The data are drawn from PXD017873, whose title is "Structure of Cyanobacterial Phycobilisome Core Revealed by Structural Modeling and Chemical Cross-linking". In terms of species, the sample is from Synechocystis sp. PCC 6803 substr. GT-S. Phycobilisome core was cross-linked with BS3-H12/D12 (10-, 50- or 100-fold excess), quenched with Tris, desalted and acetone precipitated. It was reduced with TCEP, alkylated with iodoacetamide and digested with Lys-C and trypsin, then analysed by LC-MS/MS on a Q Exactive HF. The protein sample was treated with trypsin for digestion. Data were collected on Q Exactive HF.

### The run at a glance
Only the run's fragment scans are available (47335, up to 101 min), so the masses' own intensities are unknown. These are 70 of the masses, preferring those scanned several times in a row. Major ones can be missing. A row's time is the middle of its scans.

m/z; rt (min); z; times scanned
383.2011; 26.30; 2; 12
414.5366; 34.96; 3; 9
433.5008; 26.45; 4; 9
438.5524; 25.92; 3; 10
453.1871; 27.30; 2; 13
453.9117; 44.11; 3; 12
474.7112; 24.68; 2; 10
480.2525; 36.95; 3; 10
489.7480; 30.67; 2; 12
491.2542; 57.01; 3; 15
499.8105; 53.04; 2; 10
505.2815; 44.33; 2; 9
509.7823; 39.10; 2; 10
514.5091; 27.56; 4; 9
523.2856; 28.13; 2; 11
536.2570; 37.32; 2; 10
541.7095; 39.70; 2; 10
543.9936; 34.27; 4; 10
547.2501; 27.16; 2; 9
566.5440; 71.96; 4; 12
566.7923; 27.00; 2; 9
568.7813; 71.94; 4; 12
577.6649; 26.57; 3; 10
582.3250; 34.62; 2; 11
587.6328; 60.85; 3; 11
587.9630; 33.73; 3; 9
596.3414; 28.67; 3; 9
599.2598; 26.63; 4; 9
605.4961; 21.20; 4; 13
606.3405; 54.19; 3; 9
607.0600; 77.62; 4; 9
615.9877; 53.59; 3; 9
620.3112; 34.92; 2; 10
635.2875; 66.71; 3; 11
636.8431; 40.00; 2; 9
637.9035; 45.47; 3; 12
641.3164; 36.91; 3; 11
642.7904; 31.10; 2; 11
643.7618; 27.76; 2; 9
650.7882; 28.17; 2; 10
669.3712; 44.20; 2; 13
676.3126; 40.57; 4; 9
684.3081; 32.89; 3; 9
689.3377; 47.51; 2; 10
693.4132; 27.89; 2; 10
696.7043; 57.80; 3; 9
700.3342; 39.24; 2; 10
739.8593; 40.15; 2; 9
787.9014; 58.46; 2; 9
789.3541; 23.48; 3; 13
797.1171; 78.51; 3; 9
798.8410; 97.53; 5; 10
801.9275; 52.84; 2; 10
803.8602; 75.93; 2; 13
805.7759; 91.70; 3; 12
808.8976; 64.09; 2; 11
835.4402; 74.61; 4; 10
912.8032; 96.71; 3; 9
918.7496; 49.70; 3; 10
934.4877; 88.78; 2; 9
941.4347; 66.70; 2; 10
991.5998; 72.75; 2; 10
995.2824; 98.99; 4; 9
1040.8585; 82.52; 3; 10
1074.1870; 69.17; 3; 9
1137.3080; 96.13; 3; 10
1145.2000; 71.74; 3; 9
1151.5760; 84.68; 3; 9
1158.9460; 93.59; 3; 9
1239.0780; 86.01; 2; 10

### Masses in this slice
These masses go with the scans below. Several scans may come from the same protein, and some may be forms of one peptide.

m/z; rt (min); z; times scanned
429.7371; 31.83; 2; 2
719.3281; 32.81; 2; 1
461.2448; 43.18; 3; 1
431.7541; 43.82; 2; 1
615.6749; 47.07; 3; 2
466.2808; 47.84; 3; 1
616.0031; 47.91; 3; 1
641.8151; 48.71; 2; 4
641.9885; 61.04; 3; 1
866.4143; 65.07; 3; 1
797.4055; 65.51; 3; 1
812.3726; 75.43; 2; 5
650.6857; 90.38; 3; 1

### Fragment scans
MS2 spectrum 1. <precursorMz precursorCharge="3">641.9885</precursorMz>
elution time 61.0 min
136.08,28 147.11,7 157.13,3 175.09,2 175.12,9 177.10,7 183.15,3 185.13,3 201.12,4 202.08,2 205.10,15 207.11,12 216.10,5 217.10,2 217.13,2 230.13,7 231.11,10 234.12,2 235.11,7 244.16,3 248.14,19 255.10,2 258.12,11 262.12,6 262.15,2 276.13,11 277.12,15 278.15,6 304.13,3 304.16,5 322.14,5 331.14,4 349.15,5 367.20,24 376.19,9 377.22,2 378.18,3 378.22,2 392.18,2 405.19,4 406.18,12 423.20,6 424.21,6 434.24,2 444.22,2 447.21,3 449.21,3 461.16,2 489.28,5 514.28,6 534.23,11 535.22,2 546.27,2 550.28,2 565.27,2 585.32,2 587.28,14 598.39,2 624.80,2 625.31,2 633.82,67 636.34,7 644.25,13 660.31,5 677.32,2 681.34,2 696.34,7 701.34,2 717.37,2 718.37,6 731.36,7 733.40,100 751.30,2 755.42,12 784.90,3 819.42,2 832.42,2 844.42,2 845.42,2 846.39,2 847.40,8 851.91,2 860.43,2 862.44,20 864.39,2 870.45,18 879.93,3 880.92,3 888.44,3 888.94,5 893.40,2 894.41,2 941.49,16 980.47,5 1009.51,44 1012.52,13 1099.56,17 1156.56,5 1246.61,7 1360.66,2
Peptide matches:
1. FGGSLTNFSAADLGAHVMK picked at isotope +1: confident
Peak labels: 870.45 -> y(8) | 1099.56 -> y(11) | 941.49 -> y(9) | 205.10 -> b(2) | 1012.52 -> y(10) | 755.42 -> y(7) | 147.11 -> y(1) | 177.10 -> a(2) | 1246.61 -> y(12) | 731.36 -> y(14) 2+ | 278.15 -> y(2) | 514.28 -> y(4) | 262.12 -> b(3) | 660.31 -> b(7)-NH3 | 888.94 -> y(18) 2+ iso1 | 349.15 -> b(4) | 331.14 -> b(4)-H2O | 888.44 -> y(18) 2+ | 894.41 -> b(9)-NH3 | 444.22 -> b(5)-H2O | 677.32 -> b(7) | 625.31 -> y(6)-NH3 | 550.28 -> y(11) 2+ | 202.08 -> internal GGS | 378.22 -> y(7) 2+ | 585.32 -> y(5) | 234.12 -> a(3) | 893.40 -> b(9)-H2O | 377.22 -> y(3) | 1360.66 -> y(13)

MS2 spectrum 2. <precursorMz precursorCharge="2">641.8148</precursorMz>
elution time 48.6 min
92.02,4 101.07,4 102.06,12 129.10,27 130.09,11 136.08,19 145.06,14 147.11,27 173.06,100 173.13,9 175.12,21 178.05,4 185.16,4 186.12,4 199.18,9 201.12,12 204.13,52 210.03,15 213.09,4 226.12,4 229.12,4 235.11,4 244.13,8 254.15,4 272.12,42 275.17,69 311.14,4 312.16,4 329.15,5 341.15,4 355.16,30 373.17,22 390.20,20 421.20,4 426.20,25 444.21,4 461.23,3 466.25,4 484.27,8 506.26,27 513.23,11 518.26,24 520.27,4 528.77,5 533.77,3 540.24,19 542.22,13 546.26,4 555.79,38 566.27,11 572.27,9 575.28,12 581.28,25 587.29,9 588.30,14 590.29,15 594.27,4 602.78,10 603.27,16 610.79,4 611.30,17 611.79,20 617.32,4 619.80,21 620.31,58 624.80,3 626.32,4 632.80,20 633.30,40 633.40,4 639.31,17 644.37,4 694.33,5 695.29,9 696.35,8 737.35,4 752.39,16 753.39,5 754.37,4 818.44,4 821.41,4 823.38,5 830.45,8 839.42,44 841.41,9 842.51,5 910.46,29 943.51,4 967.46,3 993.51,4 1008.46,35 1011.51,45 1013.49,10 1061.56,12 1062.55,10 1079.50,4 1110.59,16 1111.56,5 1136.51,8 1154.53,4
Peptide matches: no reliable match

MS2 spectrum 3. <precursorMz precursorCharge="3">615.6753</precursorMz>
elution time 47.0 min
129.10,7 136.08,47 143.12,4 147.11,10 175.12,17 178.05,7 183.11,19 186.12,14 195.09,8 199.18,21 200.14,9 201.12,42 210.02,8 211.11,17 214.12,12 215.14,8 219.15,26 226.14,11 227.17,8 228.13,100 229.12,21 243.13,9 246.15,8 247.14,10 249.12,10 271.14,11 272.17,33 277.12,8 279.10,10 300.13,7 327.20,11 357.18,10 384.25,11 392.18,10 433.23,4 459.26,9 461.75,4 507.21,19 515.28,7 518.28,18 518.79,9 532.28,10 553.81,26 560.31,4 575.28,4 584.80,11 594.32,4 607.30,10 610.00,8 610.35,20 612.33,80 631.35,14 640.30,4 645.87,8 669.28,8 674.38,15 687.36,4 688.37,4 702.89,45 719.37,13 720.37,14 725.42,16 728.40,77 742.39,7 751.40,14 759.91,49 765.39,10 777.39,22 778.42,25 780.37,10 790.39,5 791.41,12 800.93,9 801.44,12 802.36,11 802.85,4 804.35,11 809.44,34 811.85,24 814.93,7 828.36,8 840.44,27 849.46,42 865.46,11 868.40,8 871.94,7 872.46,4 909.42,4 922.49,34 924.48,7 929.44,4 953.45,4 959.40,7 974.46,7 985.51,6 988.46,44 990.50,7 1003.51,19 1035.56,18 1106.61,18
Peptide matches:
1. LNVNGGAIALGHPIGASGAR: confident
Peak labels: 228.13 -> b(2) | 728.40 -> y(8) | 759.91 -> y(17) 2+ | 702.89 -> y(16) 2+ | 922.49 -> y(10) | 809.44 -> y(18) 2+ | 553.81 -> y(12) 2+ | 610.35 -> y(13) 2+ | 1106.61 -> y(12) | 1035.56 -> y(11) | 211.11 -> b(2)-NH3 | 175.12 -> y(1) | 674.38 -> y(15) 2+ | 631.35 -> y(7) | 751.40 -> y(17)-NH3 2+ | 865.46 -> y(9) | 327.20 -> b(3) | 271.14 -> internal VNG | 200.14 -> a(2) | 800.93 -> y(18)-NH3 2+ | 246.15 -> y(2) | 645.87 -> y(14) 2+ | 610.00 -> precursor-NH3 3+ | 300.13 -> internal NGGA | 461.75 -> y(10) 2+ | 433.23 -> y(9) 2+

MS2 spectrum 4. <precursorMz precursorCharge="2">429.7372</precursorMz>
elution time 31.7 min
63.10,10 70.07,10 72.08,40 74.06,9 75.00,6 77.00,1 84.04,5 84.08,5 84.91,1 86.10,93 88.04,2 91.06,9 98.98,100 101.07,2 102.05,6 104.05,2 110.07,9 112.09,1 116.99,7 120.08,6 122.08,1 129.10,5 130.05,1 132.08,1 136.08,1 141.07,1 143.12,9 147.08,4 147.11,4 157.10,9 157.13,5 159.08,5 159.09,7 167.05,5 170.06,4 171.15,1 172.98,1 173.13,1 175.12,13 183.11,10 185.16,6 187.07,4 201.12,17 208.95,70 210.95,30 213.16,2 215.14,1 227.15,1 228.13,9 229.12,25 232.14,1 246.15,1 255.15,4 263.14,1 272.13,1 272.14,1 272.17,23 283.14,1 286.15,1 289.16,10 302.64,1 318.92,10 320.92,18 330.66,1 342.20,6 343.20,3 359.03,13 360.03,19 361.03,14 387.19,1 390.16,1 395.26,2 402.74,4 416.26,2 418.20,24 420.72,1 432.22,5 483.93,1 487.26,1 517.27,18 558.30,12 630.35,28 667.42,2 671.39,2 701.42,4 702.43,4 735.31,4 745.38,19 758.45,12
Peptide matches:
1. VELDLGGR: probable
Peak labels: 86.10 -> Imm-L/I | 72.08 -> Imm-V | 630.35 -> y(6) | 229.12 -> b(2) | 517.27 -> y(5) | 201.12 -> a(2) | 175.12 -> y(1) | 289.16 -> y(3) | 228.13 -> internal LGG | 102.05 -> Imm-E | 342.20 -> b(3) | 84.04 -> Imm-E-H2O | 88.04 -> Imm-D | 272.14 -> y(3)-NH3 | 112.09 -> Imm-R-NH3 | 232.14 -> y(2)

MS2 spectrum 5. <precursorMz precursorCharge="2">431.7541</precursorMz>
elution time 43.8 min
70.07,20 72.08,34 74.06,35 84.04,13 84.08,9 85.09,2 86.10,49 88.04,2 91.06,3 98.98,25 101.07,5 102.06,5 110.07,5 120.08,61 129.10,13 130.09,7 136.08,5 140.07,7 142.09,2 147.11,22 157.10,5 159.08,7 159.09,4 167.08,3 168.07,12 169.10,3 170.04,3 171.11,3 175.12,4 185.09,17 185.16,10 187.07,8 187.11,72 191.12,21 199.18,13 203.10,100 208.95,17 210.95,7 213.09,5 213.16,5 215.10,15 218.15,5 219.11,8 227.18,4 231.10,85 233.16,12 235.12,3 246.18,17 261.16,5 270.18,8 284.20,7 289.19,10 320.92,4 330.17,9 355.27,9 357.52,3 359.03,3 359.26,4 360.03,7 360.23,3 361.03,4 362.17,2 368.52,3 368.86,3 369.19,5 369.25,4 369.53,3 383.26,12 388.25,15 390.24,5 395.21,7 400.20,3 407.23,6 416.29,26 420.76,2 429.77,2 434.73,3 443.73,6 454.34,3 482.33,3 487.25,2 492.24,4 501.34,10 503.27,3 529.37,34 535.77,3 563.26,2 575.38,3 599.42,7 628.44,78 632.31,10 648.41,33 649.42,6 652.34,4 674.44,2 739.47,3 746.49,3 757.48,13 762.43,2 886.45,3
Peptide matches:
1. DVFIVAAK: confident
Peak labels: 187.11 -> a(2) | 120.08 -> Imm-F | 86.10 -> Imm-L/I | 72.08 -> Imm-V | 648.41 -> y(6) | 147.11 -> y(1) | 388.25 -> y(4) | 215.10 -> b(2) | 129.10 -> y(1)-H2O | 501.34 -> y(5) | 289.19 -> y(3) | 84.08 -> Imm-K-NH3 | 130.09 -> y(1)-NH3 | 284.20 -> internal IVA | 218.15 -> y(2) | 360.23 -> internal VFI | 362.17 -> b(3) | 88.04 -> a(1)

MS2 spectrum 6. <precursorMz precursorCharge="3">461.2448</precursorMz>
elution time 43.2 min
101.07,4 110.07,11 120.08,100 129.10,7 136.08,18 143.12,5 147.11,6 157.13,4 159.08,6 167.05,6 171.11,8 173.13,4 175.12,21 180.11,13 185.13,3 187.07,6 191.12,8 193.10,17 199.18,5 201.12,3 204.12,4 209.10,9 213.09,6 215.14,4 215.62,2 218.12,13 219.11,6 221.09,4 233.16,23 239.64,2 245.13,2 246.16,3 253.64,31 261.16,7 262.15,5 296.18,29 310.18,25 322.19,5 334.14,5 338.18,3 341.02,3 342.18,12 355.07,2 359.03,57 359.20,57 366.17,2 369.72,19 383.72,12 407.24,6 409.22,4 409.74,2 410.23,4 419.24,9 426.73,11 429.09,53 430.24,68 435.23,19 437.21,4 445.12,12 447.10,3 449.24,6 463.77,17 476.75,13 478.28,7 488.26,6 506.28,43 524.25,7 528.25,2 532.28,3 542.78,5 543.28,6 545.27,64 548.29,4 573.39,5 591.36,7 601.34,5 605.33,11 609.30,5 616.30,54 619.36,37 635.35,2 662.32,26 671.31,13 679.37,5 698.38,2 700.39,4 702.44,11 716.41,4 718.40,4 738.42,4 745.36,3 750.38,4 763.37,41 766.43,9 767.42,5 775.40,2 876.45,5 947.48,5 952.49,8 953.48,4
Peptide matches:
1. PTVHALFADAPSR: confident
Peak labels: 120.08 -> Imm-F | 430.24 -> y(4) | 545.27 -> y(5) | 359.20 -> y(3) | 616.30 -> y(6) | 506.28 -> b(5) | 763.37 -> y(7) | 619.36 -> b(6) | 253.64 -> b(5) 2+ | 310.18 -> b(6) 2+ | 233.16 -> internal LF-CO | 175.12 -> y(1) | 435.23 -> b(4) | 180.11 -> y(3) 2+ | 218.12 -> b(4) 2+ | 476.75 -> b(9) 2+ | 383.72 -> b(7) 2+ | 342.18 -> y(3)-NH3 | 110.07 -> Imm-H | 766.43 -> b(7) | 209.10 -> internal HA | 191.12 -> internal FA-CO | 171.11 -> a(2) | 952.49 -> b(9) | 478.28 -> a(5) | 261.16 -> internal LF | 591.36 -> a(6) | 488.26 -> b(5)-H2O | 187.07 -> internal AD | 543.28 -> y(10) 2+ iso1 | 407.24 -> a(4) | 219.11 -> internal FA | 159.08 -> internal AD-CO | 334.14 -> internal FAD | 262.15 -> y(2) | 876.45 -> y(8) | 542.78 -> y(10) 2+ | 322.19 -> internal HAL | 173.13 -> internal TV-CO | 409.22 -> internal TVHA | 157.13 -> internal AL-CO | 410.23 -> b(8)-H2O 2+ | 201.12 -> internal TV | 745.36 -> y(7)-H2O | 338.18 -> internal TVH | 185.13 -> internal AL | 528.25 -> y(5)-NH3 | 215.62 -> y(4) 2+ | 245.13 -> y(2)-NH3

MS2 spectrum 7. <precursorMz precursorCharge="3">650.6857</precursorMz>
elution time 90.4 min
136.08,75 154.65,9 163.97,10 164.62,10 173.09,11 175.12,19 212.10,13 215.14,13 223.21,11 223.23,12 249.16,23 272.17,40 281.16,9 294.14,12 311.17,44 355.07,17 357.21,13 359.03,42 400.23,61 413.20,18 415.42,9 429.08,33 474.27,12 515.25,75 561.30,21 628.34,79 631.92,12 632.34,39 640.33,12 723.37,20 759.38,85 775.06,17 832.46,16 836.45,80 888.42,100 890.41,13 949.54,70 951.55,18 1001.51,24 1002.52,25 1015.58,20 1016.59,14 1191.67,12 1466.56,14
Peptide matches:
1. NPVPTVDLIIEMIDQPR: confident
Peak labels: 888.42 -> y(7) | 759.38 -> y(6) | 836.45 -> b(8) | 628.34 -> y(5) | 515.25 -> y(4) | 949.54 -> b(9) | 400.23 -> y(3) | 311.17 -> b(3) | 272.17 -> y(2) | 1002.52 -> y(8) iso1 | 1001.51 -> y(8) | 723.37 -> b(7) | 175.12 -> y(1) | 413.20 -> internal PTVD | 212.10 -> b(2) | 294.14 -> b(3)-NH3 | 1191.67 -> b(11)

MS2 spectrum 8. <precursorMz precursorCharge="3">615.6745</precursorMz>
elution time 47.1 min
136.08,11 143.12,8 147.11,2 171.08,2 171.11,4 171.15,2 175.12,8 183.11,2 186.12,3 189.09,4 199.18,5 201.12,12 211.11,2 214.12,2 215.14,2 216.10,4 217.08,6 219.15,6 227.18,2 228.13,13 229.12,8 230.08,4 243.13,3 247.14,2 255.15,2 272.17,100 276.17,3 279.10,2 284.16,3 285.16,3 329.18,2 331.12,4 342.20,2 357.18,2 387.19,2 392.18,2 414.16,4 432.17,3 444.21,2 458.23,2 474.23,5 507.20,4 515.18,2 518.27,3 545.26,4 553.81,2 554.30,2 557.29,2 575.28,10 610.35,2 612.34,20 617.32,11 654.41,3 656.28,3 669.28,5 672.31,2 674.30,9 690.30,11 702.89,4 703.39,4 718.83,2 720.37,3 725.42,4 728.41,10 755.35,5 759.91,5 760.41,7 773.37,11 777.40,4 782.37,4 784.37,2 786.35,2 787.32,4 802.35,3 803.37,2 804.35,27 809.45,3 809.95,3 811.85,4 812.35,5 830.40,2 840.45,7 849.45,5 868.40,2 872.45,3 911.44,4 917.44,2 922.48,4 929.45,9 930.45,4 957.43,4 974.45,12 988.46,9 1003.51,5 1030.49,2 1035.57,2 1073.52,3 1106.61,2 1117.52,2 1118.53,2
The same precursor as scan 3 and at about the same time. Shared peaks include that scan's y(10), y(11), y(12), y(12) 2+, y(13) 2+, y(16) 2+, y(17) 2+ and y(18) 2+.
Peptide matches:
1. LNVNGGAIALGHPIGASGAR: probable
Peak labels: 228.13 -> b(2) | 728.41 -> y(8) | 175.12 -> y(1) | 760.41 -> y(17) 2+ iso1 | 759.91 -> y(17) 2+ | 703.39 -> y(16) 2+ iso1 | 922.48 -> y(10) | 702.89 -> y(16) 2+ | 518.27 -> y(6) | 809.45 -> y(18) 2+ | 1106.61 -> y(12) | 610.35 -> y(13) 2+ | 1035.57 -> y(11) | 211.11 -> b(2)-NH3 | 553.81 -> y(12) 2+
Likely also present: TDSQLEVVGINDTSDPR, 3+, precursor 615.97. Ions: 217.08 -> b(2) | 272.17 -> y(2) | 432.17 -> b(4) | 474.23 -> y(4) | 545.26 -> b(5) | 575.28 -> y(5) | 674.30 -> b(6) | 690.30 -> y(6) | 773.37 -> b(7) | 804.35 -> y(7) | 917.44 -> y(8) | 929.45 -> b(9) | 974.45 -> y(9) | 1073.52 -> y(10)

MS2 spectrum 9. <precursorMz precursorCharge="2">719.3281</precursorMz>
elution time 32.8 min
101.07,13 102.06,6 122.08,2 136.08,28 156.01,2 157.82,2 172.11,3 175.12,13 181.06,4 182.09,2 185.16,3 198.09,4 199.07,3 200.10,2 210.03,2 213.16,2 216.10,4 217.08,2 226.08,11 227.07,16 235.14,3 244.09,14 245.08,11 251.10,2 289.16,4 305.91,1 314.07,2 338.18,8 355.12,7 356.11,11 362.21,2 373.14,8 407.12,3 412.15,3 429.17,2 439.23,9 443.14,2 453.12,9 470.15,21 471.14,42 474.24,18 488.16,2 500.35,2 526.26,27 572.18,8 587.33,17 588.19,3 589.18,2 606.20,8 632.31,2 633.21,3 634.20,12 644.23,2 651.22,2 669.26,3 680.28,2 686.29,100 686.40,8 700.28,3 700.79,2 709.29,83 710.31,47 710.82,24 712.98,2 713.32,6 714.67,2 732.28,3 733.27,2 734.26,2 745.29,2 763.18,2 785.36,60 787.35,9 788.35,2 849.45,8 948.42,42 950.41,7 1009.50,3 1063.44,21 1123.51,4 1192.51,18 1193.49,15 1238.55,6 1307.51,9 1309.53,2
Peptide matches:
1. QADNC(cam)YVLGQGGR: confident
Peak labels: 136.08 -> Imm-Y | 710.82 -> precursor-NH3 2+ | 474.24 -> y(5) | 587.33 -> y(6) | 175.12 -> y(1) | 101.07 -> a(1) | 686.40 -> y(7) | 572.18 -> b(5)-NH3 | 849.45 -> y(8) | 1238.55 -> y(11) | 289.16 -> y(3) | 412.15 -> b(4)-NH3 | 1009.50 -> y(9) | 172.11 -> a(2) | 200.10 -> b(2) | 182.09 -> b(2)-H2O | 429.17 -> b(4) | 734.26 -> b(6)-H2O
Likely also present: QDEDYVC(cam)STYR, 2+, precursor 718.29. Ions: 244.09 -> b(2) | 338.18 -> y(2) | 373.14 -> b(3) | 439.23 -> y(3) | 488.16 -> b(4) | 526.26 -> y(4) | 651.22 -> b(5) | 686.29 -> y(5) | 785.36 -> y(6) | 948.42 -> y(7) | 1063.44 -> y(8)

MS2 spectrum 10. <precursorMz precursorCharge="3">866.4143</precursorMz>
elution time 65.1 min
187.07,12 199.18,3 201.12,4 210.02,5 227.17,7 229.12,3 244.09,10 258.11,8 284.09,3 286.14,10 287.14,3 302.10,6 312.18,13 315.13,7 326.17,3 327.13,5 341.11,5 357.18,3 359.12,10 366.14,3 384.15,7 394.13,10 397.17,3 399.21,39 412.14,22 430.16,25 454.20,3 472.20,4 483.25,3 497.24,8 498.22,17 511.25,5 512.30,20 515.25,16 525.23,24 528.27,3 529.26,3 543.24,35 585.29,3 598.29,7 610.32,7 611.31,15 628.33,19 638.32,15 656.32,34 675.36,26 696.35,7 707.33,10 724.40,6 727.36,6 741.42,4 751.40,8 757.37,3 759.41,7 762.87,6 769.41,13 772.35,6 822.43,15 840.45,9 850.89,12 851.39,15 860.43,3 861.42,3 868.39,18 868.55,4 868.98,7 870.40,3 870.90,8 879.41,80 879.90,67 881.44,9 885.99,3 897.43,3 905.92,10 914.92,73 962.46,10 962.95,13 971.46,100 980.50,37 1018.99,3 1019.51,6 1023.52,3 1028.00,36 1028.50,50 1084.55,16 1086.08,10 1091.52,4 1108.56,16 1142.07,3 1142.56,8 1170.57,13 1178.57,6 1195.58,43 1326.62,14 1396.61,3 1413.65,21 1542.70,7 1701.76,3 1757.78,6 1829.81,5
Peptide matches:
1. AGEGDLILAGGTESMSQTGFYLSHR: confident
Peak labels: 971.46 -> y(18) 2+ | 879.41 -> y(16) 2+ | 914.92 -> y(17) 2+ | 1028.50 -> y(19) 2+ iso1 | 1195.58 -> y(10) | 399.21 -> y(3) | 980.50 -> y(8) | 1028.00 -> y(19) 2+ | 543.24 -> b(6) | 656.32 -> b(7) | 675.36 -> y(5) | 430.16 -> b(5) | 525.23 -> b(6)-H2O | 412.14 -> b(5)-H2O | 1413.65 -> y(12) | 512.30 -> y(4) | 628.33 -> a(7) | 1108.56 -> y(9) | 1084.55 -> y(20) 2+ | 515.25 -> a(6) | 851.39 -> y(15) 2+ iso1 | 638.32 -> b(7)-H2O | 822.43 -> y(6) | 1326.62 -> y(11) | 312.18 -> y(2) | 962.95 -> y(18)-NH3 2+ | 769.41 -> b(8) | 1170.57 -> y(22) 2+ | 850.89 -> y(15) 2+ | 187.07 -> internal GE | 905.92 -> y(17)-H2O 2+ | 962.46 -> y(18)-H2O 2+ | 359.12 -> internal GEGD | 286.14 -> internal GDL | 707.33 -> y(12) 2+ | 244.09 -> internal GEG | 840.45 -> b(9) | 258.11 -> b(3) | 751.40 -> b(8)-H2O | 315.13 -> b(4) | 227.17 -> internal LI | 598.29 -> y(10) 2+ | 1542.70 -> y(13) | 1757.78 -> y(16) | 1178.57 -> y(10)-NH3 | 1019.51 -> y(19)-NH3 2+ | 302.10 -> internal EGD | 511.25 -> internal FYLS | 741.42 -> a(8) | 1091.52 -> y(9)-NH3 | 201.12 -> internal LS | 287.14 -> a(4) | 284.09 -> internal EGD-H2O | 870.40 -> y(16)-H2O 2+ | 1018.99 -> y(19)-H2O 2+ | 199.18 -> internal LI-CO | 1142.07 -> y(21) 2+ | 1701.76 -> b(18)-NH3 | 229.12 -> internal DL

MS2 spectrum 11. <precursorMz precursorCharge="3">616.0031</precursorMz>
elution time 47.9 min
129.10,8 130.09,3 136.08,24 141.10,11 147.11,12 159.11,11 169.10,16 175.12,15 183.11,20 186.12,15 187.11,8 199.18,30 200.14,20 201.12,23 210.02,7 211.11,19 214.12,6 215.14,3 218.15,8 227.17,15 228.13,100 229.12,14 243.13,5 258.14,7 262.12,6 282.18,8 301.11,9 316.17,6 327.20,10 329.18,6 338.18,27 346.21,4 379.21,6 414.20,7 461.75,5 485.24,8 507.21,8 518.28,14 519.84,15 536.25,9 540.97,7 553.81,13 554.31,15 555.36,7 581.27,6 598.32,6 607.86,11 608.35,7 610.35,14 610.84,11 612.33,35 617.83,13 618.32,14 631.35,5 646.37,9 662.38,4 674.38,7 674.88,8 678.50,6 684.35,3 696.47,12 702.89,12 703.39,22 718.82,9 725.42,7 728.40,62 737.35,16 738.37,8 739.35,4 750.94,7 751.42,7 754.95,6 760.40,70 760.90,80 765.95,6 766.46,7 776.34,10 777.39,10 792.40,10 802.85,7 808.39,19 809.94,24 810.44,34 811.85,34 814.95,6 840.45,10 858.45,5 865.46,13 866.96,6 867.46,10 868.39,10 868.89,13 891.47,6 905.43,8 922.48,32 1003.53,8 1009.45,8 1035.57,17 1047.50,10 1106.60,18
Against scan 3, this peptide measures about 0.98 Da heavier. Recurring here: that scan's y(10), y(10) 2+, y(11), y(12), y(12) 2+, y(13) 2+, y(15) 2+ and y(16) 2+. Shifted by that mass, divided by the ion's charge: that scan's y(17) 2+ to 760.40, y(18) 2+ to 809.94.
Peptide matches:
1. LNVN(deam)GGAIALGHPIGASGAR: confident
Peak labels: 228.13 -> b(2) | 760.90 -> y(17) 2+ iso1 | 760.40 -> y(17) 2+ | 728.40 -> y(8) | 810.44 -> y(18) 2+ iso1 | 922.48 -> y(10) | 809.94 -> y(18) 2+ | 200.14 -> a(2) | 211.11 -> b(2)-NH3 | 1106.60 -> y(12) | 1035.57 -> y(11) | 175.12 -> y(1) | 554.31 -> y(12) 2+ iso1 | 610.35 -> y(13) 2+ | 518.28 -> y(6) | 865.46 -> y(9) | 553.81 -> y(12) 2+ | 702.89 -> y(16) 2+ | 327.20 -> b(3) | 792.40 -> b(18)-NH3 2+ | 867.46 -> y(19) 2+ iso1 | 301.11 -> internal N(deam)GGA | 674.88 -> y(15) 2+ iso1 | 674.38 -> y(15) 2+ | 329.18 -> internal IGAS | 379.21 -> internal ALGH | 866.96 -> y(19) 2+ | 858.45 -> y(19)-NH3 2+ | 631.35 -> y(7) | 461.75 -> y(10) 2+

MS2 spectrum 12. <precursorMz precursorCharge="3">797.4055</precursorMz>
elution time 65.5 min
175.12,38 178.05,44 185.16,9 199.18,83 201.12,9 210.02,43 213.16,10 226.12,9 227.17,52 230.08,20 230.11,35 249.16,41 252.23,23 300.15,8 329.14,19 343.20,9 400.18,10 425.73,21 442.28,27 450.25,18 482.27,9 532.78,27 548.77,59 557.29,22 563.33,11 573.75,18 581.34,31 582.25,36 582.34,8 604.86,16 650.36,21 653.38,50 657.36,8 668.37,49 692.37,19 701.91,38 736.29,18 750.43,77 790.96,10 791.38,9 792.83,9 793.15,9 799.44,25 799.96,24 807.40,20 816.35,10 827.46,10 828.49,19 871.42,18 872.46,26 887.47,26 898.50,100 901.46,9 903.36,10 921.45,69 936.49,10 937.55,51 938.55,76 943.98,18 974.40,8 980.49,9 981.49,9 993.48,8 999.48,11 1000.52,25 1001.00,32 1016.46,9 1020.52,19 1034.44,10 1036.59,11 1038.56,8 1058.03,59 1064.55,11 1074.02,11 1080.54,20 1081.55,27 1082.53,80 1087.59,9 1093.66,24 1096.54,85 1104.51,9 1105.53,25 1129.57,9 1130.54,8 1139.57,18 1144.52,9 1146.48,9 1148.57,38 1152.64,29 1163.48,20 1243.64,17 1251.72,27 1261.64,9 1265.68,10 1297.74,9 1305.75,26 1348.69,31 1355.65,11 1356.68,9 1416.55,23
Peptide matches:
1. ILYDGTEHLSIGAVNDEIFQR: confident
Peak labels: 199.18 -> a(2) | 1082.53 -> y(19) 2+ | 921.45 -> y(7) | 227.17 -> b(2) | 1148.57 -> y(10) | 175.12 -> y(1) | 1001.00 -> y(18) 2+ | 1348.69 -> y(12) | 807.40 -> y(6) | 692.37 -> y(5) | 1020.52 -> y(8) | 450.25 -> y(3) | 1243.64 -> y(11)-H2O | 563.33 -> y(4) | 1074.02 -> y(19)-NH3 2+ | 1129.57 -> b(10) | 1261.64 -> y(11) | 1130.54 -> y(10)-H2O
Likely also present: DNVAITADAVVYWR, 2+, precursor 796.91. Ions: 230.08 -> b(2) | 329.14 -> b(3) | 400.18 -> b(4) | 871.42 -> b(9) | 1080.54 -> y(9)

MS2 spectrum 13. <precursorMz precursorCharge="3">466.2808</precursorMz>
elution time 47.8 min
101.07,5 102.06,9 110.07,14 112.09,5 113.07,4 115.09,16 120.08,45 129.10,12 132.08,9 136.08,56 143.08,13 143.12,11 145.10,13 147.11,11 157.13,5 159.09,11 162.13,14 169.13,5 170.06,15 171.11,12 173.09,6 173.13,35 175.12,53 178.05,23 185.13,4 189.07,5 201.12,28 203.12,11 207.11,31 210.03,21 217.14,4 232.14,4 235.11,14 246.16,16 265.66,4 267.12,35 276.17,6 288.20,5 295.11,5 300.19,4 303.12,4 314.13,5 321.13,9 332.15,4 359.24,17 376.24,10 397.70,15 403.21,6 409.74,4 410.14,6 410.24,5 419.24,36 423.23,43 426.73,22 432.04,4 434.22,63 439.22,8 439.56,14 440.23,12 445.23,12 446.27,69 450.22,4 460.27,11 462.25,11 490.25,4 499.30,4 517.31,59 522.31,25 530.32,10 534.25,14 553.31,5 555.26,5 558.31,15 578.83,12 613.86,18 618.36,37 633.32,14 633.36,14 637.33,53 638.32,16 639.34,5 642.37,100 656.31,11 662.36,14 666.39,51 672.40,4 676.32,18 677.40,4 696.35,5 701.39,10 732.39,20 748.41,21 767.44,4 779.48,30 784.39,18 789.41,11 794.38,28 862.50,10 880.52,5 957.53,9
Peptide matches:
1. LGLRPELTASIAR: confident
Peak labels: 642.37 -> y(12) 2+ | 446.27 -> y(4) | 517.31 -> y(5) | 175.12 -> y(1) | 666.39 -> b(6) | 618.36 -> y(6) | 779.48 -> b(7) | 613.86 -> y(11) 2+ | 359.24 -> y(3) | 246.16 -> y(2) | 633.36 -> y(12)-H2O 2+ | 171.11 -> b(2) | 143.12 -> a(2) | 460.27 -> precursor-H2O 3+ | 102.06 -> Imm-E | 957.53 -> y(9) | 880.52 -> b(8) | 112.09 -> Imm-R-NH3 | 499.30 -> y(5)-H2O

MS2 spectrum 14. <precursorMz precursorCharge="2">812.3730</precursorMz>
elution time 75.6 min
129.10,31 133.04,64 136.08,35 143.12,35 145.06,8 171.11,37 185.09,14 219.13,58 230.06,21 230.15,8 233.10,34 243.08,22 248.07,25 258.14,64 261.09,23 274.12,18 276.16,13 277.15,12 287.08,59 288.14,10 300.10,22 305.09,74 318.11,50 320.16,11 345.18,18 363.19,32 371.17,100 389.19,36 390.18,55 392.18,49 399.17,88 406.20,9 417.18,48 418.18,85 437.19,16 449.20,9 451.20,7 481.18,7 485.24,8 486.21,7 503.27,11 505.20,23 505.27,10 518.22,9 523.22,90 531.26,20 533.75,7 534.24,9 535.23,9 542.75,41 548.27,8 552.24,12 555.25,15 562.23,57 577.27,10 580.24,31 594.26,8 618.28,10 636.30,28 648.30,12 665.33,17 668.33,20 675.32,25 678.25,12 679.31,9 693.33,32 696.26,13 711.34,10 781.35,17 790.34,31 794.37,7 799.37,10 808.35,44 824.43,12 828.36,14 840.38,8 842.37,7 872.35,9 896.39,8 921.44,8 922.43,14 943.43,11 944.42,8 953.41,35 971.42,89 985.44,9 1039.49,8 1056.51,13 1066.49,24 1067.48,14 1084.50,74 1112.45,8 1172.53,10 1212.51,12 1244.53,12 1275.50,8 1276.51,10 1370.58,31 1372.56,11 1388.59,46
Peptide matches: no reliable match

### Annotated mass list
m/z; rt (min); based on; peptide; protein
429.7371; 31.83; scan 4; VELDLGGR; hisZ
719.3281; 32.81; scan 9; QADNC(cam)YVLGQGGR; hisZ
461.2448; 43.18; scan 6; PTVHALFADAPSR; rplQ
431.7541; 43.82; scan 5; DVFIVAAK; phaA
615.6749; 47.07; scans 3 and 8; LNVNGGAIALGHPIGASGAR; phaA
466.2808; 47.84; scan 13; LGLRPELTASIAR; hisZ
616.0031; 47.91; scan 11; LNVN(deam)GGAIALGHPIGASGAR; phaA
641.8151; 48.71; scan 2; not assigned; -
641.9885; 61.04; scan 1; FGGSLTNFSAADLGAHVMK picked at isotope +1; phaA
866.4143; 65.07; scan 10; AGEGDLILAGGTESMSQTGFYLSHR; phaA
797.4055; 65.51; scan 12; ILYDGTEHLSIGAVNDEIFQR; aspC
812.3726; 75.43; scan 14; not assigned; -
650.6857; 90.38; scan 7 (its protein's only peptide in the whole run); NPVPTVDLIIEMIDQPR; Slr0920 protein (Q55381) (rests on one peptide)

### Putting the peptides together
- Scans 1, 3, 5, 8, 10 and 11: 4 peptides of Acetyl-CoA acetyltransferase (phaA, P73825). These scans cover residues 3-10, 17-35, 104-128 and 341-360 of its 396 residues.
- Scans 4, 9 and 13: 3 peptides of ATP phosphoribosyltransferase regulatory subunit (hisZ, P74592). These scans cover residues 72-84, 279-291 and 366-373 of its 401 residues.